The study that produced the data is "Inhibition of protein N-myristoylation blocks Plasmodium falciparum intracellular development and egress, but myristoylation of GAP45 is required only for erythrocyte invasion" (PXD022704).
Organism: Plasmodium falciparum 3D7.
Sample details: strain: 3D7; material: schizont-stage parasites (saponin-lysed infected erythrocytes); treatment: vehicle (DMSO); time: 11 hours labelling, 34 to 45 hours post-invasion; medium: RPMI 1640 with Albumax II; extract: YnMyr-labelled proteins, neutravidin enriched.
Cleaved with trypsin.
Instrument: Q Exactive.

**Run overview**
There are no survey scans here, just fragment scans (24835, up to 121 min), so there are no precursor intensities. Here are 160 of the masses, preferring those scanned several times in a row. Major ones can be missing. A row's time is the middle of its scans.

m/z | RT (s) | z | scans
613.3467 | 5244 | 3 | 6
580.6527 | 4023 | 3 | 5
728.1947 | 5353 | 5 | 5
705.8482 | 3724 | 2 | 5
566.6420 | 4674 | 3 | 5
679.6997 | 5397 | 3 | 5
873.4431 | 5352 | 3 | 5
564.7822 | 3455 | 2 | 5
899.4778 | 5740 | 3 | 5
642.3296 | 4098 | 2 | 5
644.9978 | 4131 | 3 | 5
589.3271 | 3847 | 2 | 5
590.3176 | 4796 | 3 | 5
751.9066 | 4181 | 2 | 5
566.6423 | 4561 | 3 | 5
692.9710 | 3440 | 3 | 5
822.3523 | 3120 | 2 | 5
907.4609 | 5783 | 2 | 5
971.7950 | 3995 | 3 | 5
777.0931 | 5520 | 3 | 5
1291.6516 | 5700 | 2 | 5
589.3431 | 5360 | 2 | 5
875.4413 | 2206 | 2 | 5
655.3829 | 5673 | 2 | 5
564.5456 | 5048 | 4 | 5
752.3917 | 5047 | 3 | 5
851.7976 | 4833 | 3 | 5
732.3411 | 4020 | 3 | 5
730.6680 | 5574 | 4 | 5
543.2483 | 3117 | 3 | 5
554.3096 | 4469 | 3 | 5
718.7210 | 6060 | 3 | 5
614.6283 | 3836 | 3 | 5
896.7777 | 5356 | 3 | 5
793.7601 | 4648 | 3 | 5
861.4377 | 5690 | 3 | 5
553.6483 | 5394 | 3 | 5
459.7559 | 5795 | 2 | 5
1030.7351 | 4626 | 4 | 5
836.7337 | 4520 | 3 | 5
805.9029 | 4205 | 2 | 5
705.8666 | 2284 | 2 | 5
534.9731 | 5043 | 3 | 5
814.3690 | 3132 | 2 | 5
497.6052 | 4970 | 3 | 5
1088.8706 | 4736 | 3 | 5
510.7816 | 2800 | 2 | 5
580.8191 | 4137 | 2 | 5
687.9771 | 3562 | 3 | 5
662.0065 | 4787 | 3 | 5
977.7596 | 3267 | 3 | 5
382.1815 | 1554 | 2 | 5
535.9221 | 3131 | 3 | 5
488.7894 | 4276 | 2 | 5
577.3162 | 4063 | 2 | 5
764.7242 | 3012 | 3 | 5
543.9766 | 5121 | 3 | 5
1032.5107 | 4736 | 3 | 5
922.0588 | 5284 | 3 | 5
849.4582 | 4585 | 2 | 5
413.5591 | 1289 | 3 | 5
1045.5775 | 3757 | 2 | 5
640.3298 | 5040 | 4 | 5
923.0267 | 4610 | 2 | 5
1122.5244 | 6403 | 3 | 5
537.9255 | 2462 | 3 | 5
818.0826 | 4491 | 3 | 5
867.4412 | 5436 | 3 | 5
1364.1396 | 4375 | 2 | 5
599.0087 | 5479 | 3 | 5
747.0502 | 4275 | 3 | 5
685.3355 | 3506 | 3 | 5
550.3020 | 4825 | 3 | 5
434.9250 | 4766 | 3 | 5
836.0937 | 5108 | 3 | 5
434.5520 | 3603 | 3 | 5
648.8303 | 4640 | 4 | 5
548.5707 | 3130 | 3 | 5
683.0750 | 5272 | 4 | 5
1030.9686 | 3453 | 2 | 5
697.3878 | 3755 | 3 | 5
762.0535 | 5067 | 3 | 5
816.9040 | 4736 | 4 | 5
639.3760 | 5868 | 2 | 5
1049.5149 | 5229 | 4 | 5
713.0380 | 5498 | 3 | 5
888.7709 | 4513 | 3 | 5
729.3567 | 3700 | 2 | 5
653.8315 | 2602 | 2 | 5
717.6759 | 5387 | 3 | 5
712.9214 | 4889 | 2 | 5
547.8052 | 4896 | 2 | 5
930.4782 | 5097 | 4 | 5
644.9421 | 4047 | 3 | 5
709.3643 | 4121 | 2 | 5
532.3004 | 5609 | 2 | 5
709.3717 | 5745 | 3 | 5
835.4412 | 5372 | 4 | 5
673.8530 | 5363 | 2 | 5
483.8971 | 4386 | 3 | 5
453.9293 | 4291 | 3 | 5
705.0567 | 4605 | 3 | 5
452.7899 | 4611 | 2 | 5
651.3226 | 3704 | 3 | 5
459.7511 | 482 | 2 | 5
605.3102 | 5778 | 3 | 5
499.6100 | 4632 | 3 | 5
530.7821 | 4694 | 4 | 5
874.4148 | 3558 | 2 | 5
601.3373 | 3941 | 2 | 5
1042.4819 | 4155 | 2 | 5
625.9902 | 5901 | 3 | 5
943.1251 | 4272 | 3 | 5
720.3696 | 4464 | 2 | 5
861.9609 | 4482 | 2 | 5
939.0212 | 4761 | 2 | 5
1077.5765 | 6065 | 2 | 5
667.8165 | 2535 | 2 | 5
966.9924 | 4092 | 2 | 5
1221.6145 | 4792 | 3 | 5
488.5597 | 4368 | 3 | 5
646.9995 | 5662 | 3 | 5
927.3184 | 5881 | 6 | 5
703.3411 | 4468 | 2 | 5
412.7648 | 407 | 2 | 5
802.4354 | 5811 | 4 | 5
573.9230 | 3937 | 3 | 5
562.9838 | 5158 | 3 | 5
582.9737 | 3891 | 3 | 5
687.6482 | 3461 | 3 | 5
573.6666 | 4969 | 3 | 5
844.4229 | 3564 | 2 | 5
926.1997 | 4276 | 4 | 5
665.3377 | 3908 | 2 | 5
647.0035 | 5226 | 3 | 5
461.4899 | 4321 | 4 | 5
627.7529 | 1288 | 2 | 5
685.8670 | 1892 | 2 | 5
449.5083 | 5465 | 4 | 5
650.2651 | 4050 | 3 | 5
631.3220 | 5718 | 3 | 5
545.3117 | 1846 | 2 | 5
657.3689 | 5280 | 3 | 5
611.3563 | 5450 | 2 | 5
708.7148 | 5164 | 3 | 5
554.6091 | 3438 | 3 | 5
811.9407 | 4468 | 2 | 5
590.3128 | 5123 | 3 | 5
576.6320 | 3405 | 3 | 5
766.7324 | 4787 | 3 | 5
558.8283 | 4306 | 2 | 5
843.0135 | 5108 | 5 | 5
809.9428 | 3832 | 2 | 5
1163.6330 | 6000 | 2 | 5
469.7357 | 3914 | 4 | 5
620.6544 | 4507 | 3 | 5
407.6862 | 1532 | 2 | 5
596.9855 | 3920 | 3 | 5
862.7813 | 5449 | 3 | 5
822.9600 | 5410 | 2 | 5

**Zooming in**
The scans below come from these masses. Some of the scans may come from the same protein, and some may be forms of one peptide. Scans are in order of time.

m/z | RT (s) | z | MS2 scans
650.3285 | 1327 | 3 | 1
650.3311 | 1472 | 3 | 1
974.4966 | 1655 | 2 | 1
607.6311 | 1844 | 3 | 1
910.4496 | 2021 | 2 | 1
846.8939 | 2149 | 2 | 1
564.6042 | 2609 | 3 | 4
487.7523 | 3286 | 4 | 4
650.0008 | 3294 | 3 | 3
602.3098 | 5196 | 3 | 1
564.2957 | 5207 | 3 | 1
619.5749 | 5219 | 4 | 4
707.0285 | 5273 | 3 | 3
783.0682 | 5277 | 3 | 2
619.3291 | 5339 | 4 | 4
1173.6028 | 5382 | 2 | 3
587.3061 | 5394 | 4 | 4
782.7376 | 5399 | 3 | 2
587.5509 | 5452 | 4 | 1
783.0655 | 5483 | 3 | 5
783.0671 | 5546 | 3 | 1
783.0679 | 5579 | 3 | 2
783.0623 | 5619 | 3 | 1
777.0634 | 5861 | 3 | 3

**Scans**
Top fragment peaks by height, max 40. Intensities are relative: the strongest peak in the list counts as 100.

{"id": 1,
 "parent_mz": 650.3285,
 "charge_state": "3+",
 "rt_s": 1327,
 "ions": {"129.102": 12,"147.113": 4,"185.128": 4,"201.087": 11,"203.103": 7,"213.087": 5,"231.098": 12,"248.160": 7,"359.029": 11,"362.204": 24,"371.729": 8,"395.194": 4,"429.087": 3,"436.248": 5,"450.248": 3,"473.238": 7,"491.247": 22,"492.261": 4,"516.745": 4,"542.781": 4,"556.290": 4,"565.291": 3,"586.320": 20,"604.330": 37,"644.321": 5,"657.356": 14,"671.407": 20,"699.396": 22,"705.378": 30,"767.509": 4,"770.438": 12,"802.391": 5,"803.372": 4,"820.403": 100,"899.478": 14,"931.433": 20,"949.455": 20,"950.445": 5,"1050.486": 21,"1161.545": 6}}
Best hit: KKEAEIAETEN[+0.9840]TLENTK (prob. 0.99)
Assignments: 129.102 -> b2^2, 147.113 -> y1, 185.128 -> IA internal, 201.087 -> EA internal, 203.103 -> ET-28 internal, 213.087 -> ET-18 internal, 231.098 -> ET internal, 248.160 -> y2, 362.204 -> y3, 450.248 -> b8^2, 473.238 -> y4-18, 491.247 -> y4, 492.261 -> b9-17^2, 516.745 -> y9-18^2, 556.290 -> b10-18^2, 565.291 -> b10^2, 586.320 -> b5, 604.330 -> y5, 644.321 -> precursor-18^3, 671.407 -> a6, 699.396 -> b6, 705.378 -> y6, 770.438 -> b7, 802.391 -> y7-18, 803.372 -> y7-17, 820.403 -> y7, 899.478 -> b8, 931.433 -> y8-18, 949.455 -> y8, 1050.486 -> y9

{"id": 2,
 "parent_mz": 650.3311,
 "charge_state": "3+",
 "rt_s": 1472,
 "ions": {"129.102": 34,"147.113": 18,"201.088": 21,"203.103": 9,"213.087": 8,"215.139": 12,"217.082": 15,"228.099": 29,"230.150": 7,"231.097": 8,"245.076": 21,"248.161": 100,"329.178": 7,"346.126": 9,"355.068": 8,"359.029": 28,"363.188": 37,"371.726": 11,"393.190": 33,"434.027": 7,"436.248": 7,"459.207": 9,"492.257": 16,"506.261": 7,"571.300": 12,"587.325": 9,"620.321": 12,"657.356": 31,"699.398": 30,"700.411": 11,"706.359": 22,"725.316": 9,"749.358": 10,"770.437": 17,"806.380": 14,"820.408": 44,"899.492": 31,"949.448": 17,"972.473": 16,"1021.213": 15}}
The same precursor as scan 1, but 2 min later. A modification may sit on another residue here, which would move the fragments between the two sites. The peaks in common include scan 1's b2^2, b6, b7, b8, y1, y2, y7 and y8.
Best hit: KKEAEIAETENTLEN[+0.9840]TK (prob. 0.99)
Assignments: 129.102 -> b2^2, 147.113 -> y1, 201.088 -> EA internal, 203.103 -> ET-28 internal, 213.087 -> ET-18 internal, 215.139 -> TL internal, 217.082 -> N[+0.9840]T internal, 230.150 -> y2-18, 231.097 -> ET internal, 245.076 -> EN[+0.9840] internal, 248.161 -> y2, 346.126 -> EN[+0.9840]T internal, 363.188 -> y3, 459.207 -> TLEN[+0.9840] internal, 492.257 -> b9-17^2, 699.398 -> b6, 706.359 -> y6, 770.437 -> b7, 820.408 -> y7, 899.492 -> b8, 949.448 -> y8

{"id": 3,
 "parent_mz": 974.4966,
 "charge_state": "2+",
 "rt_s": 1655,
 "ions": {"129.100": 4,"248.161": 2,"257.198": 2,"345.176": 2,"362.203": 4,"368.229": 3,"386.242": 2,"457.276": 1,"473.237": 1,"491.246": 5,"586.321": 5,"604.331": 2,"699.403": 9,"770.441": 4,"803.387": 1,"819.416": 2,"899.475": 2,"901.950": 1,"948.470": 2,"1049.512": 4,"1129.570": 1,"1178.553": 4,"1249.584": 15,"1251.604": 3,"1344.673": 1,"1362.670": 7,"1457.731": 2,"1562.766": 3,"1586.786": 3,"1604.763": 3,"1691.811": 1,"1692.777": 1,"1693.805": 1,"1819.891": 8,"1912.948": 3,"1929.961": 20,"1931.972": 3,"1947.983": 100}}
Against scan 1, this peptide measures about 0.99 Da lighter. Recurring here: scan 1's b5, b6, b7, b8, y2, y3, y4 and y5. Shifted by that mass: that scan's y7 to 819.416, y8 to 948.470, y9 to 1049.512.
Best hit: KKEAEIAETENTLENTK (prob. 0.99)
Assignments: 248.161 -> y2, 257.198 -> b2, 345.176 -> y3-17, 362.203 -> y3, 368.229 -> b3-18, 386.242 -> b3, 457.276 -> b4, 473.237 -> y4-18, 491.246 -> y4, 586.321 -> b5, 604.331 -> y5, 699.403 -> b6, 770.441 -> b7, 819.416 -> y7, 899.475 -> b8, 901.950 -> y16-17^2, 948.470 -> y8, 1049.512 -> y9, 1129.570 -> b10, 1178.553 -> y10, 1249.584 -> y11, 1344.673 -> b12, 1362.670 -> y12, 1457.731 -> b13, 1562.766 -> y14, 1586.786 -> b14, 1691.811 -> y15, 1819.891 -> y16, 1947.983 -> precursor

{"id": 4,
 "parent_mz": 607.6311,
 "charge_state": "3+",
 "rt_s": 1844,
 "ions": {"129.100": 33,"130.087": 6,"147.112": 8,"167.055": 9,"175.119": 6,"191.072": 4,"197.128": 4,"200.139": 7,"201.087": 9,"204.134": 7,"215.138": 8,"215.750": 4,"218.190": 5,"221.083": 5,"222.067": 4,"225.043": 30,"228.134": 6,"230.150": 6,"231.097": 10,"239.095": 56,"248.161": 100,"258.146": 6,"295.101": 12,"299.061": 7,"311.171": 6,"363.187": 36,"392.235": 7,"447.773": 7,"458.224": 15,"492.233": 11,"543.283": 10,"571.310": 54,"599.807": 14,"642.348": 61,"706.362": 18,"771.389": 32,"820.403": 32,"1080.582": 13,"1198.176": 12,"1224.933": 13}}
Compared with scan 1, the neutral mass is about 128.09 Da lighter. The peaks in common include scan 1's y1, y2 and y7. Shifted by that mass: that scan's b5 to 458.224 (b4 here), b6 to 571.310 (b5 here), b7 to 642.348 (b6 here), b8 to 771.389 (b7 here).
Best hit: KEAEIAETENTLEN[+0.9840]TK (prob. 0.99)
Assignments: 130.087 -> y1-17, 147.112 -> y1, 197.128 -> TL-18 internal, 201.087 -> EA internal, 215.138 -> TL internal, 230.150 -> a2, 231.097 -> ET internal, 248.161 -> y2, 258.146 -> b2, 311.171 -> b3-18, 363.187 -> y3, 458.224 -> b4, 492.233 -> y4, 571.310 -> b5, 642.348 -> b6, 706.362 -> y6, 771.389 -> b7, 820.403 -> y7

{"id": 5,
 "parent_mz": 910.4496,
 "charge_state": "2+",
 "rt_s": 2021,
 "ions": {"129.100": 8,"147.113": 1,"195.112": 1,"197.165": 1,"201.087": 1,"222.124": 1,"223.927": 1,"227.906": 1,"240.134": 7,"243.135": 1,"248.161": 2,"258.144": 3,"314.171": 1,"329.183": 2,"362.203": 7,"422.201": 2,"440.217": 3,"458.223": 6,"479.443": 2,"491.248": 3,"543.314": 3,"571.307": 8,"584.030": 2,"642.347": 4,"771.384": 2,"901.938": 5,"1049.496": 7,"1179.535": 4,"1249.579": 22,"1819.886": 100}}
Relative to scan 4, this peptide measures about 0.99 Da lighter. Recurring here: scan 4's b2, b4, b5, b6, b7, y1 and y2. Shifted by that mass: scan 4's y3 to 362.203, y4 to 491.248.
Best hit: KEAEIAETENTLENTK (prob. 0.99)
Assignments: 147.113 -> y1, 240.134 -> b2-18, 248.161 -> y2, 258.144 -> b2, 314.171 -> AEI internal, 329.183 -> b3, 362.203 -> y3, 440.217 -> b4-18, 458.223 -> b4, 491.248 -> y4, 543.314 -> a5, 571.307 -> b5, 642.347 -> b6, 771.384 -> b7, 901.938 -> precursor-17^2, 1049.496 -> y9, 1249.579 -> y11, 1819.886 -> precursor

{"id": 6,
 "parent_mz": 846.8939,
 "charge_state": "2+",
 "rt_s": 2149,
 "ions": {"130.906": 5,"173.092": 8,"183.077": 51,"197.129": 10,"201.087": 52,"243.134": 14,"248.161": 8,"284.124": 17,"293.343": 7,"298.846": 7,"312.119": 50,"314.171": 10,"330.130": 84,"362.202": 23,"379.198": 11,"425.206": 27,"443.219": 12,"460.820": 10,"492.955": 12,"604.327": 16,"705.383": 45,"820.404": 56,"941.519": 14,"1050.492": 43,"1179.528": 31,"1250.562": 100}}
Against scan 4, this peptide measures about 128.10 Da lighter. Shared peaks include that scan's y2 and y7. Shifted by that mass: that scan's b4 to 330.130 (b3 here), b5 to 443.219 (b4 here).
Best hit: EAEIAETEN[+0.9840]TLENTK (prob. 0.99)
Assignments: 173.092 -> a2, 183.077 -> b2-18, 201.087 -> b2, 243.134 -> EI internal, 248.161 -> y2, 312.119 -> b3-18, 314.171 -> AEI internal, 330.130 -> b3, 362.202 -> y3, 425.206 -> b4-18, 443.219 -> b4, 604.327 -> y5, 705.383 -> y6, 820.404 -> y7, 1050.492 -> y9, 1179.528 -> y10, 1250.562 -> y11

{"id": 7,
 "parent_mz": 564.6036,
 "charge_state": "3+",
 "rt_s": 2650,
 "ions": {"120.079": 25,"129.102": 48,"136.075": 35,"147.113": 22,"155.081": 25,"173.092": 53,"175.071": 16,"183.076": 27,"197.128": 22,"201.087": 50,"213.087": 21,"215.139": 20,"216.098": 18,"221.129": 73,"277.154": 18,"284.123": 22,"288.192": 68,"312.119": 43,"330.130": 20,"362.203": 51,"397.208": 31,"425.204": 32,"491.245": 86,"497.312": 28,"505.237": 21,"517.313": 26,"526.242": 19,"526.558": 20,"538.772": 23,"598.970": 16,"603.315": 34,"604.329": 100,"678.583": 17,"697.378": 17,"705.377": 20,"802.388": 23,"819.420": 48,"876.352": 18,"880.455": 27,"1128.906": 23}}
Against scan 6, the neutral mass is about 0.98 Da lighter. Recurring here: scan 6's b2, b3, y3, y5 and y6. Shifted by that mass: that scan's y7 to 819.420.
Best hit: EAEIAETENTLENTK (prob. 0.99)
Assignments: 129.102 -> y1-18, 147.113 -> y1, 173.092 -> a2, 183.076 -> b2-18, 197.128 -> TL-18 internal, 201.087 -> b2, 215.139 -> TL internal, 216.098 -> NT internal, 312.119 -> b3-18, 330.130 -> b3, 362.203 -> y3, 425.204 -> b4-18, 491.245 -> y4, 604.329 -> y5, 705.377 -> y6, 802.388 -> y7-17, 819.420 -> y7

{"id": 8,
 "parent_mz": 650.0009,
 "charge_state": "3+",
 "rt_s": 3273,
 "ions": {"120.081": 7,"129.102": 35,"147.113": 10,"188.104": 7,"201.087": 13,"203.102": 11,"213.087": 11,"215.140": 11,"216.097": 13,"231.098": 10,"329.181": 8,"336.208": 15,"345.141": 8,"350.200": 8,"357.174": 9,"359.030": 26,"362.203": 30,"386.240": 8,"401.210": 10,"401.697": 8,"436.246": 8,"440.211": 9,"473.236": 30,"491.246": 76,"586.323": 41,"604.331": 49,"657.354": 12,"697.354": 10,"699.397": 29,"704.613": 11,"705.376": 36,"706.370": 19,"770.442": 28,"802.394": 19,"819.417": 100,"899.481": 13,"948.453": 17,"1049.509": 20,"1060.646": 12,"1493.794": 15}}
Same neutral mass as scan 3, in a different charge state, but 27 min later. The peaks in common include scan 3's b7, b8, y3, y4, y5, y7, y8 and y9.
Best hit: KKEAEIAETENTLENTK (prob. 0.99)
Assignments: 129.102 -> b2^2, 147.113 -> y1, 188.104 -> NT-28 internal, 201.087 -> EA internal, 203.102 -> ET-28 internal, 213.087 -> ET-18 internal, 215.140 -> TL internal, 216.097 -> NT internal, 231.098 -> ET internal, 329.181 -> KEA internal, 345.141 -> TEN internal, 350.200 -> b6^2, 357.174 -> LEN internal, 362.203 -> y3, 386.240 -> b3, 401.210 -> y7-18^2, 401.697 -> y7-17^2, 473.236 -> y4-18, 491.246 -> y4, 586.323 -> b5, 604.331 -> y5, 699.397 -> b6, 705.376 -> y6, 770.442 -> b7, 802.394 -> y7-17, 819.417 -> y7, 899.481 -> b8, 948.453 -> y8, 1049.509 -> y9

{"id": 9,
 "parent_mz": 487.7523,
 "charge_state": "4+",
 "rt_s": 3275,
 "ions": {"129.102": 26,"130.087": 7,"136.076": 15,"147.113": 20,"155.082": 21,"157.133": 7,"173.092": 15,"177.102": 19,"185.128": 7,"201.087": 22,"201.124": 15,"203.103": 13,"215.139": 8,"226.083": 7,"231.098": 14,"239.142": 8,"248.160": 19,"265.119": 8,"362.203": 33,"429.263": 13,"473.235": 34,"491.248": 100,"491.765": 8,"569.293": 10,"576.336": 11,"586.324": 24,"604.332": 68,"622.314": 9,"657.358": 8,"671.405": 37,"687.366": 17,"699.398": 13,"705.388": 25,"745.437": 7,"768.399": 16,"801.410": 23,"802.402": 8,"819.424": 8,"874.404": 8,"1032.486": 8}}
Same neutral mass as scan 8, at another charge and at about the same time. Shared peaks include that scan's b5, b6, y1, y3, y4, y5, y6 and y7.
Best hit: KKEAEIAETENTLENTK (prob. 0.99)
Assignments: 129.102 -> b2^2, 130.087 -> y1-17, 147.113 -> y1, 157.133 -> IA-28 internal, 173.092 -> y3-17^2, 185.128 -> IA internal, 201.087 -> EA internal, 203.103 -> ET-28 internal, 215.139 -> TL internal, 231.098 -> ET internal, 248.160 -> y2, 362.203 -> y3, 473.235 -> y4-18, 491.248 -> y4, 491.765 -> b9-18^2, 569.293 -> b5-17, 586.324 -> b5, 604.332 -> y5, 622.314 -> b11^2, 687.366 -> y6-18, 699.398 -> b6, 705.388 -> y6, 801.410 -> y7-18, 802.402 -> y7-17, 819.424 -> y7, 1032.486 -> y9-17

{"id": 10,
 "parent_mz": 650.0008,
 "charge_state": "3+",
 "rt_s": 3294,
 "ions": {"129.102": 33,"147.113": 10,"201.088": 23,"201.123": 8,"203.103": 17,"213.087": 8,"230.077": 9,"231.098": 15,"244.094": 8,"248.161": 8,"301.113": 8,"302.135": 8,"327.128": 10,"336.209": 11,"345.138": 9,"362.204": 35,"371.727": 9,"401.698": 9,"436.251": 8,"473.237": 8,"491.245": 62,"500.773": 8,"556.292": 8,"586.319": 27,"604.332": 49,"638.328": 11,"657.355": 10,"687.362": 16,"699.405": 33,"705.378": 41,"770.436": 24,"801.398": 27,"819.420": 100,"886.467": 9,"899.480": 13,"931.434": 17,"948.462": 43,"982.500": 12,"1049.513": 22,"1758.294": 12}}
Same precursor as scan 8 and at about the same time. Shared peaks include that scan's y1, y3, y4, y5, y6, y7, y8 and y9.
Best hit: KKEAEIAETENTLENTK (prob. 0.99)
Assignments: 129.102 -> b2^2, 147.113 -> y1, 201.088 -> EA internal, 203.103 -> ET-28 internal, 213.087 -> ET-18 internal, 231.098 -> ET internal, 244.094 -> EN internal, 248.161 -> y2, 302.135 -> AET internal, 327.128 -> TEN-18 internal, 345.138 -> TEN internal, 362.204 -> y3, 401.698 -> y7-17^2, 473.237 -> y4-18, 491.245 -> y4, 500.773 -> b9^2, 556.292 -> b10-18^2, 586.319 -> b5, 604.332 -> y5, 687.362 -> y6-18, 699.405 -> b6, 705.378 -> y6, 770.436 -> b7, 819.420 -> y7, 899.480 -> b8, 931.434 -> y8-17, 948.462 -> y8, 1049.513 -> y9

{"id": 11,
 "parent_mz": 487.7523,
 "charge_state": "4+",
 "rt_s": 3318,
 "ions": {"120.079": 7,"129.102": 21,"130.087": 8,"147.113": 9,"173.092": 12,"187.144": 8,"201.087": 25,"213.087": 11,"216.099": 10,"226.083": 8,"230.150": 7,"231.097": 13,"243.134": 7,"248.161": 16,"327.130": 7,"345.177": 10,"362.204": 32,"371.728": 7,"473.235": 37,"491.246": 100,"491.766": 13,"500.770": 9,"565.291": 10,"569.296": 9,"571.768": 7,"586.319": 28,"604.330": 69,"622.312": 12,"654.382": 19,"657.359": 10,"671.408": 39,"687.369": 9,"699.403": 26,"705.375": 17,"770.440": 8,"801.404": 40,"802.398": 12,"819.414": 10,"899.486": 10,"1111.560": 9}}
The same precursor as scan 9. Shared peaks include scan 9's b11^2, y1, y2, y3, y4, y5, y6 and y7.
Best hit: KKEAEIAETENTLENTK (prob. 0.99)
Assignments: 129.102 -> b2^2, 130.087 -> y1-17, 147.113 -> y1, 173.092 -> y3-17^2, 201.087 -> EA internal, 213.087 -> ET-18 internal, 216.099 -> NT internal, 230.150 -> y2-18, 231.097 -> ET internal, 243.134 -> EI internal, 248.161 -> y2, 345.177 -> y3-17, 362.204 -> y3, 473.235 -> y4-18, 491.246 -> y4, 491.766 -> b9-18^2, 500.770 -> b9^2, 565.291 -> b10^2, 569.296 -> b5-17, 586.319 -> b5, 604.330 -> y5, 622.312 -> b11^2, 671.408 -> a6, 687.369 -> y6-18, 699.403 -> b6, 705.375 -> y6, 770.440 -> b7, 801.404 -> y7-18, 802.398 -> y7-17, 819.414 -> y7, 899.486 -> b8, 1111.560 -> b10-18

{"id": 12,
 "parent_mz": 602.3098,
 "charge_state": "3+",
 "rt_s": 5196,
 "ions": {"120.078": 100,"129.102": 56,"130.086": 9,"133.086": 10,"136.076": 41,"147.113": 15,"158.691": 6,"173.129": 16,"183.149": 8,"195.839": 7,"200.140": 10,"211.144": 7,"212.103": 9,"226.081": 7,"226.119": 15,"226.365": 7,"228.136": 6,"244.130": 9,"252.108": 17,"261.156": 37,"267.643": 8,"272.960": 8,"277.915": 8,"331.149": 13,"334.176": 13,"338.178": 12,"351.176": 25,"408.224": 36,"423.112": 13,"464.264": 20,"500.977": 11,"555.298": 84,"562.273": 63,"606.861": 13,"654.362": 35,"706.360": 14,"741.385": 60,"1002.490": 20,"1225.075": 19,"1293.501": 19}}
Best hit: NPHNVLQNFSVFFNK (prob. 0.99)
Assignments: 120.078 -> immonium F, 129.102 -> y1-18, 130.086 -> y1-17, 147.113 -> y1, 212.103 -> b2, 244.130 -> y2-17, 252.108 -> HN internal, 261.156 -> y2, 331.149 -> b3-18, 334.176 -> FSV internal, 338.178 -> b6^2, 351.176 -> HNV internal, 408.224 -> y3, 464.264 -> HNVL internal, 555.298 -> y4, 562.273 -> b5, 654.362 -> y5, 741.385 -> y6, 1002.490 -> y8

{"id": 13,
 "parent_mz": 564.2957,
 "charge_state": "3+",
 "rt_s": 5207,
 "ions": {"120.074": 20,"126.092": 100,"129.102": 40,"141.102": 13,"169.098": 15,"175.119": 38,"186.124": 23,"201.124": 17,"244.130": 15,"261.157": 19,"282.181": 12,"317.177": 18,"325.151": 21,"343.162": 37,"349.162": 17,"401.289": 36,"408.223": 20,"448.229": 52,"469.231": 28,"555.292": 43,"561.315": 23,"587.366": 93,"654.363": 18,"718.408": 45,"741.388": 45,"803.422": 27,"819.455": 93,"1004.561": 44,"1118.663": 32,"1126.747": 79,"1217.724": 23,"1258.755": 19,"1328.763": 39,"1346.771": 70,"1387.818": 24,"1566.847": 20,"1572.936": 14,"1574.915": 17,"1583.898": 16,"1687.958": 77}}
Against scan 12, the neutral mass is about 114.04 Da lighter. The peaks in common include scan 12's y2, y3, y4, y5 and y6. Shifted by that mass: scan 12's b5 to 448.229 (b4 here).
Best hit: PHNVLQNFSVFFNK (prob. 0.99)
Assignments: 129.102 -> y1-18, 244.130 -> y2-17, 261.157 -> y2, 349.162 -> b3, 408.223 -> y3, 448.229 -> b4, 555.292 -> y4, 561.315 -> b5, 654.363 -> y5, 741.388 -> y6, 803.422 -> b7

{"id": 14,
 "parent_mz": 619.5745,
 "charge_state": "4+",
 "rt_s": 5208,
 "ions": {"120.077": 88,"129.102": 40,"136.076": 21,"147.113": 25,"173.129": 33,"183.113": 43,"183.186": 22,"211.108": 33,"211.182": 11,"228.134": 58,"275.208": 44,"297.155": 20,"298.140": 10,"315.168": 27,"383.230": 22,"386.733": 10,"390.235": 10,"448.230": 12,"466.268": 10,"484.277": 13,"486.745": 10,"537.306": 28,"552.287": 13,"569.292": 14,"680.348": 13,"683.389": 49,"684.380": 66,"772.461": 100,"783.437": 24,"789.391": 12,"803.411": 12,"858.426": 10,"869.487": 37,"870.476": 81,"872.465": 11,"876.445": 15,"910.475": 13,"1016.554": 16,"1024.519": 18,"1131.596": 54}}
Best hit: LNSLNNPHNVLQNFSVFFN[+0.9840]KK (prob. 0.98)
Assignments: 129.102 -> y1-18, 147.113 -> y1, 211.108 -> b2-17, 228.134 -> b2, 275.208 -> y2, 297.155 -> b3-18, 298.140 -> b3-17, 315.168 -> b3, 390.235 -> y3, 448.230 -> PHNV internal, 537.306 -> y4, 552.287 -> b10^2, 684.380 -> y5, 783.437 -> y6, 803.411 -> b14^2, 870.476 -> y7, 910.475 -> y15^2, 1024.519 -> y17^2, 1131.596 -> y9

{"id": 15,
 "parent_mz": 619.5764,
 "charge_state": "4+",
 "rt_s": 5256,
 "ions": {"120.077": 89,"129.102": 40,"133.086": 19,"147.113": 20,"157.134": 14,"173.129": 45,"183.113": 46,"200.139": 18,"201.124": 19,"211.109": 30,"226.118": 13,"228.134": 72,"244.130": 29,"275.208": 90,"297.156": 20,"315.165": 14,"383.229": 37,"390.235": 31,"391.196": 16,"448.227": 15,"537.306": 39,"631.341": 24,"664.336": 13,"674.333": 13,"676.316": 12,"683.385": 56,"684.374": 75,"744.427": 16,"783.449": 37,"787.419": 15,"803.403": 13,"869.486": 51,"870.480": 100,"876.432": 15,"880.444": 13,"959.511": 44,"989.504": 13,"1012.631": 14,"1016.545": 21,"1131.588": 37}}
The same precursor as scan 14. Shared peaks include scan 14's y1, y2, y3, y4, y5, y6, y7 and y9.
Best hit: LNSLNNPHNVLQNFSVFFN[+0.9840]KK (prob. 0.98)
Assignments: 129.102 -> y1-18, 147.113 -> y1, 173.129 -> SL-28 internal, 183.113 -> SL-18 internal, 200.139 -> a2, 201.124 -> SL internal, 211.109 -> b2-17, 228.134 -> b2, 244.130 -> N[+0.9840]K internal, 275.208 -> y2, 297.156 -> b3-18, 315.165 -> b3, 390.235 -> y3, 391.196 -> FN[+0.9840]K internal, 448.227 -> PHNV internal, 537.306 -> y4, 664.336 -> b12-17^2, 684.374 -> y5, 783.449 -> y6, 803.403 -> b14^2, 870.480 -> y7, 1131.588 -> y9

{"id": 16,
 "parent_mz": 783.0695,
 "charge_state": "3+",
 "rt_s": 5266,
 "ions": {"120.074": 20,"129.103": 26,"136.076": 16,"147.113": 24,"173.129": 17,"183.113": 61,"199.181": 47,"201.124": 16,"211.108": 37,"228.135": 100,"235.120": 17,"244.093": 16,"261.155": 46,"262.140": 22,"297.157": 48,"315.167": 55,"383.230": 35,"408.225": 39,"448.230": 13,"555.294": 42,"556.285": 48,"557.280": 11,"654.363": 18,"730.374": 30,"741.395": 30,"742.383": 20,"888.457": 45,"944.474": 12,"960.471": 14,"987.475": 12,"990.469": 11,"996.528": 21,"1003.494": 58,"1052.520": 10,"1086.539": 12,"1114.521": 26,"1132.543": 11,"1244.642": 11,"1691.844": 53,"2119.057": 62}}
Relative to scan 14, this peptide measures about 128.08 Da lighter. The peaks in common include scan 14's b2, b3 and y1. Shifted by that mass, divided by the ion's charge: that scan's y9 to 1003.494 (y8 here), y17^2 to 960.471 (y16^2 here).
Best hit: LNSLNNPHNVLQN[+0.9840]FSVFFNK (prob. 0.99)
Assignments: 129.103 -> y1-18, 147.113 -> y1, 173.129 -> SL-28 internal, 183.113 -> SL-18 internal, 201.124 -> SL internal, 211.108 -> b2-17, 228.135 -> b2, 235.120 -> PH internal, 244.093 -> QN[+0.9840] internal, 261.155 -> y2, 297.157 -> b3-18, 315.167 -> b3, 408.225 -> y3, 448.230 -> PHNV internal, 555.294 -> y4, 557.280 -> y9-18^2, 654.363 -> y5, 730.374 -> b13^2, 741.395 -> y6, 888.457 -> y7, 960.471 -> y16^2, 987.475 -> b9-17, 1003.494 -> y8, 1086.539 -> b10-17, 1114.521 -> y9-17, 1244.642 -> y10, 1691.844 -> y14

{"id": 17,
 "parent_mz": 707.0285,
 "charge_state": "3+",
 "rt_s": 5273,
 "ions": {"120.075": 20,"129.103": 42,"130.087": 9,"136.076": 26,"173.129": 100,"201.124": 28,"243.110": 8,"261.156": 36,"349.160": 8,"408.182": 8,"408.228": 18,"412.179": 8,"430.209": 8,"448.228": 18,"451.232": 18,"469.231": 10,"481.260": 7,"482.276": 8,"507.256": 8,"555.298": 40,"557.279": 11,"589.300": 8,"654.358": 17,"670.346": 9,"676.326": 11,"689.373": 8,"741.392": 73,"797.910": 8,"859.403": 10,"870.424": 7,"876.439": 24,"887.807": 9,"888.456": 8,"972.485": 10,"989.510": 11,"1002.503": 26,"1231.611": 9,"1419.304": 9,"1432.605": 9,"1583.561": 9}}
Relative to scan 12, this peptide measures about 314.16 Da heavier. The peaks in common include that scan's y2, y3, y4, y5, y6 and y8. Moved by the same mass: scan 12's b5 to 876.439 (b8 here).
Best hit: SLNNPHNVLQNFSVFFNK (prob. 0.99)
Assignments: 129.103 -> y1-18, 130.087 -> y1-17, 173.129 -> a2, 201.124 -> b2, 243.110 -> QN internal, 261.156 -> y2, 349.160 -> NPH internal, 408.228 -> y3, 412.179 -> b4-17, 430.209 -> b8-17^2, 448.228 -> PHNV internal, 555.298 -> y4, 557.279 -> y9-17^2, 654.358 -> y5, 689.373 -> PHNVLQ internal, 741.392 -> y6, 859.403 -> b8-17, 876.439 -> b8, 888.456 -> y7, 972.485 -> b9-17, 989.510 -> b9, 1002.503 -> y8, 1231.611 -> b11

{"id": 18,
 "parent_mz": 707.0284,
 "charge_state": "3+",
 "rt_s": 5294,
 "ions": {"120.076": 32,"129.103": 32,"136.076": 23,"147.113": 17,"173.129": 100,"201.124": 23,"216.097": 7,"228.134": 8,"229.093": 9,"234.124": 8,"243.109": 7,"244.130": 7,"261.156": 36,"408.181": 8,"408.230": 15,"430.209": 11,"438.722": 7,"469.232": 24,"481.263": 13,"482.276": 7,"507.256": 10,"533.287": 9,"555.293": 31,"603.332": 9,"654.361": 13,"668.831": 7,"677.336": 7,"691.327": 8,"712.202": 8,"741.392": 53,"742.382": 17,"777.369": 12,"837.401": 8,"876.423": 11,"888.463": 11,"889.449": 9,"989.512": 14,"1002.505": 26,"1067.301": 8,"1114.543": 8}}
The same precursor as scan 17 and at about the same time. Shared peaks include scan 17's b2, b9, y2, y4, y5, y6, y7 and y8.
Best hit: SLNNPHNVLQNFSVFFNK (prob. 0.99)
Assignments: 129.103 -> y1-18, 147.113 -> y1, 173.129 -> a2, 201.124 -> b2, 228.134 -> LN internal, 229.093 -> NN internal, 243.109 -> QN internal, 244.130 -> y2-17, 261.156 -> y2, 430.209 -> b8-17^2, 438.722 -> b8^2, 555.293 -> y4, 654.361 -> y5, 741.392 -> y6, 777.369 -> b7, 888.463 -> y7, 989.512 -> b9, 1002.505 -> y8

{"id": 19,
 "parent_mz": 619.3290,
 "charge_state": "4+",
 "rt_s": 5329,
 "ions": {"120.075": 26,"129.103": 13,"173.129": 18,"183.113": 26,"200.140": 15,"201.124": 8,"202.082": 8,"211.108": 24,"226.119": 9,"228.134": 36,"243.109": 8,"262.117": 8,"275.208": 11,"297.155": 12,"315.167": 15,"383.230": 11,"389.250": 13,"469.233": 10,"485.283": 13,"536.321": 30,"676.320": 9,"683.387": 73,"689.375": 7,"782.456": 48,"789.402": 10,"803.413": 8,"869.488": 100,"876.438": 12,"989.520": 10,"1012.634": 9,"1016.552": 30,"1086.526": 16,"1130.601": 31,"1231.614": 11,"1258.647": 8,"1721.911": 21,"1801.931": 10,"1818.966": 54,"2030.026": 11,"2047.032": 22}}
Compared with scan 14, this peptide measures about 0.98 Da lighter. Shared peaks include scan 14's b2, b3, b14^2 and y2. Shifted by that mass: that scan's y3 to 389.250, y4 to 536.321, y5 to 683.387, y6 to 782.456, y7 to 869.488.
Best hit: LNSLNNPHNVLQNFSVFFNKK (prob. 0.99)
Assignments: 129.103 -> y1-18, 173.129 -> SL-28 internal, 183.113 -> SL-18 internal, 200.140 -> a2, 201.124 -> SL internal, 202.082 -> NS internal, 211.108 -> b2-17, 228.134 -> b2, 243.109 -> QN internal, 262.117 -> NF internal, 275.208 -> y2, 297.155 -> b3-18, 315.167 -> b3, 389.250 -> y3, 536.321 -> y4, 683.387 -> y5, 689.375 -> PHNVLQ internal, 782.456 -> y6, 803.413 -> b14^2, 869.488 -> y7, 1016.552 -> y8, 1086.526 -> b10-17, 1130.601 -> y9, 1258.647 -> y10, 1721.911 -> y14, 1801.931 -> y15-17, 1818.966 -> y15, 2030.026 -> y17-17

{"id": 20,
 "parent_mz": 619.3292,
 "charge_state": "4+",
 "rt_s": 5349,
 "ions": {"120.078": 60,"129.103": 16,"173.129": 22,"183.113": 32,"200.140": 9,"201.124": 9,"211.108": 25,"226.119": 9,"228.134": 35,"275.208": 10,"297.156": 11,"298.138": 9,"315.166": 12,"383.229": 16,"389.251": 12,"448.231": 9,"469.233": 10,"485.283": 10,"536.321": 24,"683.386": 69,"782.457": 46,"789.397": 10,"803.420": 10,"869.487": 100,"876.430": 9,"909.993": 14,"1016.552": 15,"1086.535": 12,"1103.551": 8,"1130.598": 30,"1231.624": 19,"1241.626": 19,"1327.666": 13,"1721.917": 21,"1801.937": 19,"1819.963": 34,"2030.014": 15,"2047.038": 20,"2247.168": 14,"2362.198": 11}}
Same precursor as scan 19 and at about the same time. Shared peaks include that scan's y3, y4, y5, y6, y7, y8, y9 and y14.
Best hit: LNSLNNPHNVLQNFSVFFNKK (prob. 0.99)
Assignments: 129.103 -> y1-18, 173.129 -> SL-28 internal, 183.113 -> SL-18 internal, 200.140 -> a2, 201.124 -> SL internal, 211.108 -> b2-17, 228.134 -> b2, 275.208 -> y2, 297.156 -> b3-18, 298.138 -> b3-17, 315.166 -> b3, 389.251 -> y3, 448.231 -> PHNV internal, 536.321 -> y4, 683.386 -> y5, 782.457 -> y6, 803.420 -> b14^2, 869.487 -> y7, 909.993 -> y15^2, 1016.552 -> y8, 1086.535 -> b10-17, 1103.551 -> b10, 1130.598 -> y9, 1241.626 -> y10-17, 1327.666 -> b12-17, 1721.917 -> y14, 1801.937 -> y15-17, 2030.014 -> y17-17, 2047.038 -> y17, 2247.168 -> y19

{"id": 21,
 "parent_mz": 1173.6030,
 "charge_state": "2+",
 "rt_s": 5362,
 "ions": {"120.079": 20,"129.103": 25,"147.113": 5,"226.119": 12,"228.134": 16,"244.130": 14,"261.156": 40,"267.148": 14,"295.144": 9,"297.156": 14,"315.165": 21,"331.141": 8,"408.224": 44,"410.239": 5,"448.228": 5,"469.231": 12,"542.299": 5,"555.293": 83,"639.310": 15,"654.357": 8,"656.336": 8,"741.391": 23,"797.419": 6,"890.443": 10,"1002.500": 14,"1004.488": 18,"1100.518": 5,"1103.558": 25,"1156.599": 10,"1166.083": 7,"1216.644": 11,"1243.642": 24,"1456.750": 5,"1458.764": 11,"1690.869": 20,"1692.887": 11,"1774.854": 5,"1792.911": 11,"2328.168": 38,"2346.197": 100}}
Compared with scan 16, this peptide measures about 1.00 Da lighter. Shared peaks include scan 16's b2, b3, y1, y2, y3, y4, y5 and y6. Moved by the same mass: that scan's y8 to 1002.500, y10 to 1243.642, y14 to 1690.869.
Best hit: LNSLNNPHNVLQNFSVFFNK (prob. 0.99)
Assignments: 120.079 -> immonium F, 129.103 -> y1-18, 147.113 -> y1, 228.134 -> b2, 244.130 -> y2-17, 261.156 -> y2, 267.148 -> FF-28 internal, 295.144 -> FF internal, 297.156 -> b3-18, 315.165 -> b3, 408.224 -> y3, 410.239 -> b4-18, 448.228 -> PHNV internal, 542.299 -> b5, 555.293 -> y4, 639.310 -> b6-17, 654.357 -> y5, 656.336 -> b6, 741.391 -> y6, 797.419 -> y13^2, 890.443 -> b8, 1002.500 -> y8, 1004.488 -> b9, 1103.558 -> b10, 1216.644 -> b11, 1243.642 -> y10, 1456.750 -> y12, 1458.764 -> b13, 1690.869 -> y14, 2346.197 -> precursor

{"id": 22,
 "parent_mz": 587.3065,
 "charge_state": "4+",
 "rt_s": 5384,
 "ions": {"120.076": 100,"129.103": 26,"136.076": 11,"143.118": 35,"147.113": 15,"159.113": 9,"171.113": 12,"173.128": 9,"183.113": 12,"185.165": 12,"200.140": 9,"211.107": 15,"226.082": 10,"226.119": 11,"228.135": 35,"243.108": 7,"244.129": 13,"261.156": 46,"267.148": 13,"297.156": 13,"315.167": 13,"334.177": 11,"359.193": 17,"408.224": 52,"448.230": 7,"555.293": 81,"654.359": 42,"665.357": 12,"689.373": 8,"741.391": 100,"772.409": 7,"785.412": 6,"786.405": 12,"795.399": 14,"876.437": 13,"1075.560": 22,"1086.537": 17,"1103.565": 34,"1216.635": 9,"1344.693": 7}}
The same neutral mass as scan 21, in a different charge state and at about the same time. Shared peaks include that scan's b10, b11, y1, y2, y3, y4, y5 and y6.
Best hit: LNSLNNPHNVLQNFSVFFNK (prob. 0.99)
Assignments: 129.103 -> y1-18, 147.113 -> y1, 200.140 -> a2, 211.107 -> b2-17, 228.135 -> b2, 243.108 -> QN internal, 244.129 -> y2-17, 261.156 -> y2, 297.156 -> b3-18, 315.167 -> b3, 334.177 -> FSV internal, 408.224 -> y3, 448.230 -> PHNV internal, 555.293 -> y4, 654.359 -> y5, 689.373 -> PHNVLQ internal, 741.391 -> y6, 1075.560 -> a10, 1086.537 -> b10-17, 1103.565 -> b10, 1216.635 -> b11, 1344.693 -> b12

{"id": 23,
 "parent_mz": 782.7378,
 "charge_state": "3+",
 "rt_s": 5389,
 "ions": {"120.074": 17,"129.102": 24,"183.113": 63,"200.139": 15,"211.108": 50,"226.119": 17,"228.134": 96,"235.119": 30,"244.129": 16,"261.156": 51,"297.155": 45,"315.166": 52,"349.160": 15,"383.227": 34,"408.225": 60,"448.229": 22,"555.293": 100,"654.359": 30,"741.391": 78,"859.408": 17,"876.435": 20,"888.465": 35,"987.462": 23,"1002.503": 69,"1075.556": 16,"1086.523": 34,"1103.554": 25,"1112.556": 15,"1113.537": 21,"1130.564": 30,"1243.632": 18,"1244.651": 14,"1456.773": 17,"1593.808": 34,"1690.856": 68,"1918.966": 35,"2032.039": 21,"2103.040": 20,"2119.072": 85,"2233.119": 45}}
The same neutral mass as scan 21, at another charge and at about the same time. The peaks in common include that scan's y3, y4, y5, y6, y8, y10, y12 and y14.
Best hit: LNSLNNPHNVLQNFSVFFNK (prob. 0.99)
Assignments: 129.102 -> y1-18, 200.139 -> a2, 211.108 -> b2-17, 228.134 -> b2, 235.119 -> PH internal, 244.129 -> y2-17, 261.156 -> y2, 297.155 -> b3-18, 315.166 -> b3, 349.160 -> NPH internal, 408.225 -> y3, 448.229 -> PHNV internal, 555.293 -> y4, 654.359 -> y5, 741.391 -> y6, 888.465 -> y7, 987.462 -> b9-17, 1002.503 -> y8, 1086.523 -> b10-17, 1103.554 -> b10, 1112.556 -> y9-18, 1113.537 -> y9-17, 1130.564 -> y9, 1243.632 -> y10, 1456.773 -> y12, 1593.808 -> y13, 1690.856 -> y14, 1918.966 -> y16, 2032.039 -> y17, 2119.072 -> y18, 2233.119 -> y19

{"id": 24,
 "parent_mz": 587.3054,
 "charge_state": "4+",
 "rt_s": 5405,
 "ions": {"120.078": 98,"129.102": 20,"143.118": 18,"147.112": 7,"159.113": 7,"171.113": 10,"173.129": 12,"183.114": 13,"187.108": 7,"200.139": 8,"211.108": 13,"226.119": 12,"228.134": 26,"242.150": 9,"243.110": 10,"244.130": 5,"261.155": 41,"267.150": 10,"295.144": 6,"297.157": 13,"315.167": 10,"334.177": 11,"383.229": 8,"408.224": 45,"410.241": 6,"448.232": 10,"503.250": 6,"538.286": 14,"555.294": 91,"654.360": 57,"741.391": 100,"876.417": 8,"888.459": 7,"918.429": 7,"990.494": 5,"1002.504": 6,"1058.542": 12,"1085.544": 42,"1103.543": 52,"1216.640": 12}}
The same neutral mass as scan 23, at another charge and at about the same time. The peaks in common include scan 23's b3, y2, y3, y4, y5, y6, y7 and y8.
Best hit: LNSLNNPHNVLQNFSVFFNK (prob. 0.99)
Assignments: 129.102 -> y1-18, 147.112 -> y1, 159.113 -> SV-28 internal, 187.108 -> SV internal, 200.139 -> a2, 211.108 -> b2-17, 228.134 -> b2, 242.150 -> LQ internal, 243.110 -> QN internal, 244.130 -> y2-17, 261.155 -> y2, 267.150 -> FF-28 internal, 295.144 -> FF internal, 297.157 -> b3-18, 315.167 -> b3, 334.177 -> FSV internal, 408.224 -> y3, 410.241 -> b4-18, 448.232 -> PHNV internal, 555.294 -> y4, 654.360 -> y5, 741.391 -> y6, 888.459 -> y7, 1002.504 -> y8, 1085.544 -> b10-18, 1216.640 -> b11

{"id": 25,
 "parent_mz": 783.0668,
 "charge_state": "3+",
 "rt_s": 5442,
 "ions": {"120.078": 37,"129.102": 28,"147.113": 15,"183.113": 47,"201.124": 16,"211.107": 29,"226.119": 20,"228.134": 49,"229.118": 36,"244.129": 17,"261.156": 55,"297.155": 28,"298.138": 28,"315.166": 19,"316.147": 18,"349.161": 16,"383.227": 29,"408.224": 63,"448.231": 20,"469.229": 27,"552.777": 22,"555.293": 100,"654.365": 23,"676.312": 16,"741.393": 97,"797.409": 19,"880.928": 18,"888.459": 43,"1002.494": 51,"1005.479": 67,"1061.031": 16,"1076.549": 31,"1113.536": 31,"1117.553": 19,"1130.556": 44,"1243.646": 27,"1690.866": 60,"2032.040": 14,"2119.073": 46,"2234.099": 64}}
The same precursor as scan 16, but 3 min later. A modification may sit on another residue here, which would move the fragments between the two sites. The peaks in common include scan 16's b3, y1, y2, y3, y4, y5, y6 and y7.
Best hit: LNSLNN[+0.9840]PHNVLQNFSVFFNK (prob. 0.55); else LNSLN[+0.9840]NPHNVLQNFSVFFNK (prob. 0.40)
Assignments for the leading candidate: 120.078 -> immonium F, 129.102 -> y1-18, 147.113 -> y1, 183.113 -> SL-18 internal, 201.124 -> SL internal, 211.107 -> b2-17, 228.134 -> b2, 244.129 -> y2-17, 261.156 -> y2, 297.155 -> b3-18, 298.138 -> b3-17, 315.166 -> b3, 349.161 -> PHN internal, 408.224 -> y3, 448.231 -> PHNV internal, 552.777 -> b10^2, 555.293 -> y4, 654.365 -> y5, 741.393 -> y6, 797.409 -> y13^2, 888.459 -> y7, 1002.494 -> y8, 1005.479 -> b9, 1113.536 -> y9-17, 1117.553 -> y19^2, 1130.556 -> y9, 1243.646 -> y10, 1690.866 -> y14, 2234.099 -> y19

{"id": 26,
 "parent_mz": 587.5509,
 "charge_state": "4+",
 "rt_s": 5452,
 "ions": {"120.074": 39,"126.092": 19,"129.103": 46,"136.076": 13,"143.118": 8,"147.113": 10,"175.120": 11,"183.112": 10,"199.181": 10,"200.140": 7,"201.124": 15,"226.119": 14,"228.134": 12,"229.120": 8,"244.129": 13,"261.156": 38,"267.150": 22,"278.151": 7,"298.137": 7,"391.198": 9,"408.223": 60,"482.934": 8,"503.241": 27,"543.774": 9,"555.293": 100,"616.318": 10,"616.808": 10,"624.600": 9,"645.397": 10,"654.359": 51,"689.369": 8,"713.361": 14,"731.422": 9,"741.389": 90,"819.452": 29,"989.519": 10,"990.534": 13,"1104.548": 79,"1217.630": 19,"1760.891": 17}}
Best hit: LNSLN[+0.9840]NPHNVLQNFSVFFNK (prob. 0.25); else LNSLNN[+0.9840]PHNVLQNFSVFFNK (prob. 0.25); else LNSLNNPHN[+0.9840]VLQNFSVFFNK (prob. 0.20); else LN[+0.9840]SLNNPHNVLQNFSVFFNK (prob. 0.20)
Assignments for the leading candidate: 129.103 -> y1-18, 147.113 -> y1, 183.112 -> SL-18 internal, 200.140 -> a2, 201.124 -> SL internal, 228.134 -> b2, 229.120 -> LN[+0.9840] internal, 244.129 -> y2-17, 261.156 -> y2, 278.151 -> y4^2, 298.137 -> b3-17, 391.198 -> y3-17, 408.223 -> y3, 503.241 -> b9^2, 543.774 -> b10-18^2, 555.293 -> y4, 654.359 -> y5, 689.369 -> PHNVLQ internal, 741.389 -> y6, 1104.548 -> b10, 1217.630 -> b11

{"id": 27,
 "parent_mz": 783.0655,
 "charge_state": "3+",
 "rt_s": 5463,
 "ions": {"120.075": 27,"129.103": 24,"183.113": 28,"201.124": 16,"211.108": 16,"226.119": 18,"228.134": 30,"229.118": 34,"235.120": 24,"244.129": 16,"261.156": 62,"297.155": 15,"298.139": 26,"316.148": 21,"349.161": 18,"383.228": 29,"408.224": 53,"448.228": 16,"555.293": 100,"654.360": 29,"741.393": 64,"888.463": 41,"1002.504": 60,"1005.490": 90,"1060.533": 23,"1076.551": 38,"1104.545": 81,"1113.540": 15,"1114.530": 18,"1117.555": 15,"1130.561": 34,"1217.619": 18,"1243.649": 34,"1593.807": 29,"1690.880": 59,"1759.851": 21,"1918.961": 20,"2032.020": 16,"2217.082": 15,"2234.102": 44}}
Best hit: LNSLN[+0.9840]NPHNVLQNFSVFFNK (prob. 0.40); else LNSLNN[+0.9840]PHNVLQNFSVFFNK (prob. 0.30); else LNSLNNPHN[+0.9840]VLQNFSVFFNK (prob. 0.15)
Assignments for the leading candidate: 129.103 -> y1-18, 183.113 -> SL-18 internal, 201.124 -> SL internal, 211.108 -> b2-17, 228.134 -> b2, 229.118 -> LN[+0.9840] internal, 235.120 -> PH internal, 244.129 -> y2-17, 261.156 -> y2, 297.155 -> b3-18, 298.139 -> b3-17, 316.148 -> SLN[+0.9840] internal, 349.161 -> NPH internal, 408.224 -> y3, 448.228 -> PHNV internal, 555.293 -> y4, 654.360 -> y5, 741.393 -> y6, 888.463 -> y7, 1002.504 -> y8, 1060.533 -> y18^2, 1076.551 -> a10, 1104.545 -> b10, 1113.540 -> y9-17, 1117.555 -> y19^2, 1130.561 -> y9, 1217.619 -> b11, 1243.649 -> y10, 1593.807 -> y13, 1690.880 -> y14, 2217.082 -> y19-17, 2234.102 -> y19

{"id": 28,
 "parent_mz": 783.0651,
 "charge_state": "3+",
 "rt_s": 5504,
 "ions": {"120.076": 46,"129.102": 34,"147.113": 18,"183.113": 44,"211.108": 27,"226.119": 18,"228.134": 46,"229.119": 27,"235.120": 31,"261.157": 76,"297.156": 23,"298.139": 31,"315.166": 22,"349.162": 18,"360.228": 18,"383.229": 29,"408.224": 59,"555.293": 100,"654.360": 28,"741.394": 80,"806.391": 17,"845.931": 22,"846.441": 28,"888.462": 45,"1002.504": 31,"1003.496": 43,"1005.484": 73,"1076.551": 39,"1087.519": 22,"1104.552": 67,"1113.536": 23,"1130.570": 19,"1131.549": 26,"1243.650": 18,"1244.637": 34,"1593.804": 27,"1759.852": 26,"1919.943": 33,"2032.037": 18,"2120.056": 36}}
Best hit: LNSLN[+0.9840]NPHNVLQNFSVFFNK (prob. 0.40); else LNSLNN[+0.9840]PHNVLQNFSVFFNK (prob. 0.35); else LNSLNNPHN[+0.9840]VLQNFSVFFNK (prob. 0.15)
Assignments for the leading candidate: 129.102 -> y1-18, 147.113 -> y1, 211.108 -> b2-17, 228.134 -> b2, 229.119 -> LN[+0.9840] internal, 235.120 -> PH internal, 261.157 -> y2, 297.156 -> b3-18, 298.139 -> b3-17, 315.166 -> b3, 349.162 -> NPH internal, 408.224 -> y3, 555.293 -> y4, 654.360 -> y5, 741.394 -> y6, 845.931 -> y14^2, 846.441 -> y14^2 isotope, 888.462 -> y7, 1002.504 -> y8, 1005.484 -> b9, 1076.551 -> a10, 1087.519 -> b10-17, 1104.552 -> b10, 1113.536 -> y9-17, 1130.570 -> y9, 1243.650 -> y10, 1593.804 -> y13, 1919.943 -> y16, 2120.056 -> y18

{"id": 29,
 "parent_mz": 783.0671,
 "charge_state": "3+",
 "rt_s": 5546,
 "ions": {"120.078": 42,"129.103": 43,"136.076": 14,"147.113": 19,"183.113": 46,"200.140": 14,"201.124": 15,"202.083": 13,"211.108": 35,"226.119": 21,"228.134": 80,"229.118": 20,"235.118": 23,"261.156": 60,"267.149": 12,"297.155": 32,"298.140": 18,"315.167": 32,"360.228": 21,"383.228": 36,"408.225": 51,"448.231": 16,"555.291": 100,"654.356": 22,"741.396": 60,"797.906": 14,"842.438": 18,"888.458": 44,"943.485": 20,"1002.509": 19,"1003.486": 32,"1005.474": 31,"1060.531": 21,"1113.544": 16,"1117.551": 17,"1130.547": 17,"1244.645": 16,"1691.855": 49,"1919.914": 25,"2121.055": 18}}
Same precursor as scan 16, but 5 min later. A modification may sit on another residue here, which would move the fragments between the two sites. Recurring here: scan 16's y1, y2, y3, y4, y5, y6, y7 and y14.
Best hit: LNSLNNPHN[+0.9840]VLQNFSVFFNK (prob. 0.90)
Assignments: 120.078 -> immonium F, 129.103 -> y1-18, 147.113 -> y1, 183.113 -> SL-18 internal, 200.140 -> a2, 201.124 -> SL internal, 202.083 -> NS internal, 211.108 -> b2-17, 228.134 -> b2, 235.118 -> PH internal, 261.156 -> y2, 297.155 -> b3-18, 298.140 -> b3-17, 315.167 -> b3, 408.225 -> y3, 555.291 -> y4, 654.356 -> y5, 741.396 -> y6, 797.906 -> y13^2, 888.458 -> y7, 1002.509 -> y8, 1005.474 -> b9, 1060.531 -> y18^2, 1113.544 -> y9-17, 1117.551 -> y19^2, 1130.547 -> y9, 1691.855 -> y14, 1919.914 -> y16

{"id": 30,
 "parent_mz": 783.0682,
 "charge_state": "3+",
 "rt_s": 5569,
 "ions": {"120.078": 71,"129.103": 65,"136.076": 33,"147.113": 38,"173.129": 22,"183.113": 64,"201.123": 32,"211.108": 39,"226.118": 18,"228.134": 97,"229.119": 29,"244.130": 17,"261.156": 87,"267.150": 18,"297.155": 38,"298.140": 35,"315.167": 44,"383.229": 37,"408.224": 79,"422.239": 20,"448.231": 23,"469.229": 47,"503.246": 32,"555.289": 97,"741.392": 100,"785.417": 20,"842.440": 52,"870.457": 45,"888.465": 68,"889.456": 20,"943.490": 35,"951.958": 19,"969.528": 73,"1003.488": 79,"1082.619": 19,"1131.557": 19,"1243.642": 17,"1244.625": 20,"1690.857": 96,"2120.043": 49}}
The same precursor as scan 29 and at about the same time. A modification may sit on another residue here, which would move the fragments between the two sites. The peaks in common include scan 29's b2, b3, y1, y2, y3, y4, y6 and y7.
Best hit: LNSLNNPHNVLQN[+0.9840]FSVFFNK (prob. 0.95)
Assignments: 129.103 -> y1-18, 147.113 -> y1, 173.129 -> SL-28 internal, 183.113 -> SL-18 internal, 201.123 -> SL internal, 211.108 -> b2-17, 228.134 -> b2, 244.130 -> y2-17, 261.156 -> y2, 297.155 -> b3-18, 298.140 -> b3-17, 315.167 -> b3, 408.224 -> y3, 448.231 -> PHNV internal, 555.289 -> y4, 741.392 -> y6, 870.457 -> y7-18, 888.465 -> y7, 951.958 -> y16-17^2, 1003.488 -> y8, 1131.557 -> y9, 1244.625 -> y10, 2120.043 -> y18

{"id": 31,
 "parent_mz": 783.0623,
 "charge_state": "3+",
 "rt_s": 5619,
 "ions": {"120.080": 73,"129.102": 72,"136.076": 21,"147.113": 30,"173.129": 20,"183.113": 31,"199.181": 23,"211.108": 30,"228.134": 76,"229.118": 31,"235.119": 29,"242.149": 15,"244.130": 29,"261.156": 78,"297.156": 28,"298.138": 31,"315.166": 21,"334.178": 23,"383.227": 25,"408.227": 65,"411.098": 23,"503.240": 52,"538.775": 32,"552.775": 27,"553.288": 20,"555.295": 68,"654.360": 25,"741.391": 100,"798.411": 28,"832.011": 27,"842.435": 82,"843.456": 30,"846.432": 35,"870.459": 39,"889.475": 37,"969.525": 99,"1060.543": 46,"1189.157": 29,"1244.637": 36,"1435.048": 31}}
Same precursor as scan 29. Shared peaks include that scan's b3, y1, y2, y3, y4, y5, y6 and y18^2.
Best hit: LNSLNNPHN[+0.9840]VLQNFSVFFNK (prob. 0.65); else LNSLNNPHNVLQN[+0.9840]FSVFFNK (prob. 0.10); else LNSLNNPHNVLQ[+0.9840]NFSVFFNK (prob. 0.10)
Assignments for the leading candidate: 120.080 -> immonium F, 129.102 -> y1-18, 147.113 -> y1, 211.108 -> b2-17, 228.134 -> b2, 235.119 -> PH internal, 242.149 -> LQ internal, 244.130 -> y2-17, 261.156 -> y2, 297.156 -> b3-18, 298.138 -> b3-17, 315.166 -> b3, 334.178 -> FSV internal, 408.227 -> y3, 503.240 -> b9^2, 552.775 -> b10^2, 555.295 -> y4, 654.360 -> y5, 741.391 -> y6, 846.432 -> y14^2, 870.459 -> y7-18, 1060.543 -> y18^2

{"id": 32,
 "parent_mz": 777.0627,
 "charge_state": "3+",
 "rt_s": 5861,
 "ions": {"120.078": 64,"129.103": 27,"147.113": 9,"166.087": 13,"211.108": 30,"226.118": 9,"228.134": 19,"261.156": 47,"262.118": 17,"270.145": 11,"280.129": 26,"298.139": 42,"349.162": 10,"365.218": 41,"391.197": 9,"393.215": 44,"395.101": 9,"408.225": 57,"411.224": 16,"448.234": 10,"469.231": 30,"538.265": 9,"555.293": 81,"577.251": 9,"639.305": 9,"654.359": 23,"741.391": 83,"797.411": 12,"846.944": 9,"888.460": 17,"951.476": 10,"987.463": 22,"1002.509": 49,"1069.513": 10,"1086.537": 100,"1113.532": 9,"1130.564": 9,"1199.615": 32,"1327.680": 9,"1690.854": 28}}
Best hit: LN[-17.0265]SLNNPHNVLQNFSVFFNK (prob. 0.50)
Assignments: 120.078 -> immonium F, 129.103 -> y1-18, 147.113 -> y1, 211.108 -> b2, 228.134 -> LN internal, 261.156 -> y2, 262.118 -> NF internal, 270.145 -> a3, 280.129 -> b3-18, 298.139 -> b3, 349.162 -> NPH internal, 391.197 -> y3-17, 393.215 -> b4-18, 408.225 -> y3, 411.224 -> b4, 448.234 -> PHNV internal, 538.265 -> y4-17, 555.293 -> y4, 639.305 -> b6, 654.359 -> y5, 741.391 -> y6, 797.411 -> y13^2, 888.460 -> y7, 951.476 -> y16-17^2, 987.463 -> b9, 1002.509 -> y8, 1069.513 -> b10-17, 1086.537 -> b10, 1113.532 -> y9-17, 1130.564 -> y9, 1199.615 -> b11, 1327.680 -> b12, 1690.854 -> y14

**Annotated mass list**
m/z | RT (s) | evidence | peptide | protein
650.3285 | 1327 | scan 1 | KKEAEIAETEN[+0.9840]TLENTK | MSP1
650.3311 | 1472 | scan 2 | KKEAEIAETENTLEN[+0.9840]TK | MSP1
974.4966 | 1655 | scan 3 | KKEAEIAETENTLENTK | MSP1
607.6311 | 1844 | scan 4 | KEAEIAETENTLEN[+0.9840]TK | MSP1
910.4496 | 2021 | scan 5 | KEAEIAETENTLENTK | MSP1
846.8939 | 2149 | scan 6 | EAEIAETEN[+0.9840]TLENTK | MSP1
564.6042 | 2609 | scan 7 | EAEIAETENTLENTK | MSP1
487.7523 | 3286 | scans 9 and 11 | KKEAEIAETENTLENTK | MSP1
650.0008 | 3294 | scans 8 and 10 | KKEAEIAETENTLENTK | MSP1
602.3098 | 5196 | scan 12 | NPHNVLQNFSVFFNK | MSP1
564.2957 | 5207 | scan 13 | PHNVLQNFSVFFNK | MSP1
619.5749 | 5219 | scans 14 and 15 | LNSLNNPHNVLQNFSVFFN[+0.9840]KK | MSP1
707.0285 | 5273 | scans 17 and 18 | SLNNPHNVLQNFSVFFNK | MSP1
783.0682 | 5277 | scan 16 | LNSLNNPHNVLQN[+0.9840]FSVFFNK | MSP1
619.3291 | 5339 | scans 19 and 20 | LNSLNNPHNVLQNFSVFFNKK | MSP1
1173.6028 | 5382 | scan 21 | LNSLNNPHNVLQNFSVFFNK | MSP1
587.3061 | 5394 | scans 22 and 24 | LNSLNNPHNVLQNFSVFFNK | MSP1
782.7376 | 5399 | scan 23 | LNSLNNPHNVLQNFSVFFNK | MSP1
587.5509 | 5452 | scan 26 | LNSLN[+0.9840]NPHNVLQNFSVFFNK (site uncertain) | MSP1
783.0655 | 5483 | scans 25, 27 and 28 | LNSLNN[+0.9840]PHNVLQNFSVFFNK (site uncertain) | MSP1
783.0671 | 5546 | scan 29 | LNSLNNPHN[+0.9840]VLQNFSVFFNK | MSP1
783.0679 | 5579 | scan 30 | LNSLNNPHNVLQN[+0.9840]FSVFFNK | MSP1
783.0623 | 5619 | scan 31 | LNSLNNPHN[+0.9840]VLQNFSVFFNK (site uncertain) | MSP1
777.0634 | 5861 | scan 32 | LN[-17.0265]SLNNPHNVLQNFSVFFNK (only a guess) | MSP1, if the peptide is right

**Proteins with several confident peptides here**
- Scans 1, 2, 3, 4, 5, 6, 7, 8, 9, 10, 11, 12, 13, 14, 15, 16, 17, 18, 19, 20, 21, 22, 23, 24, 25, 26, 27, 28, 29, 30 and 31: 8 peptides of Merozoite surface protein 1 (MSP1, Q8I0U8). These scans cover residues 1096-1132 of its 1720 residues. Scan 32 may belong here too.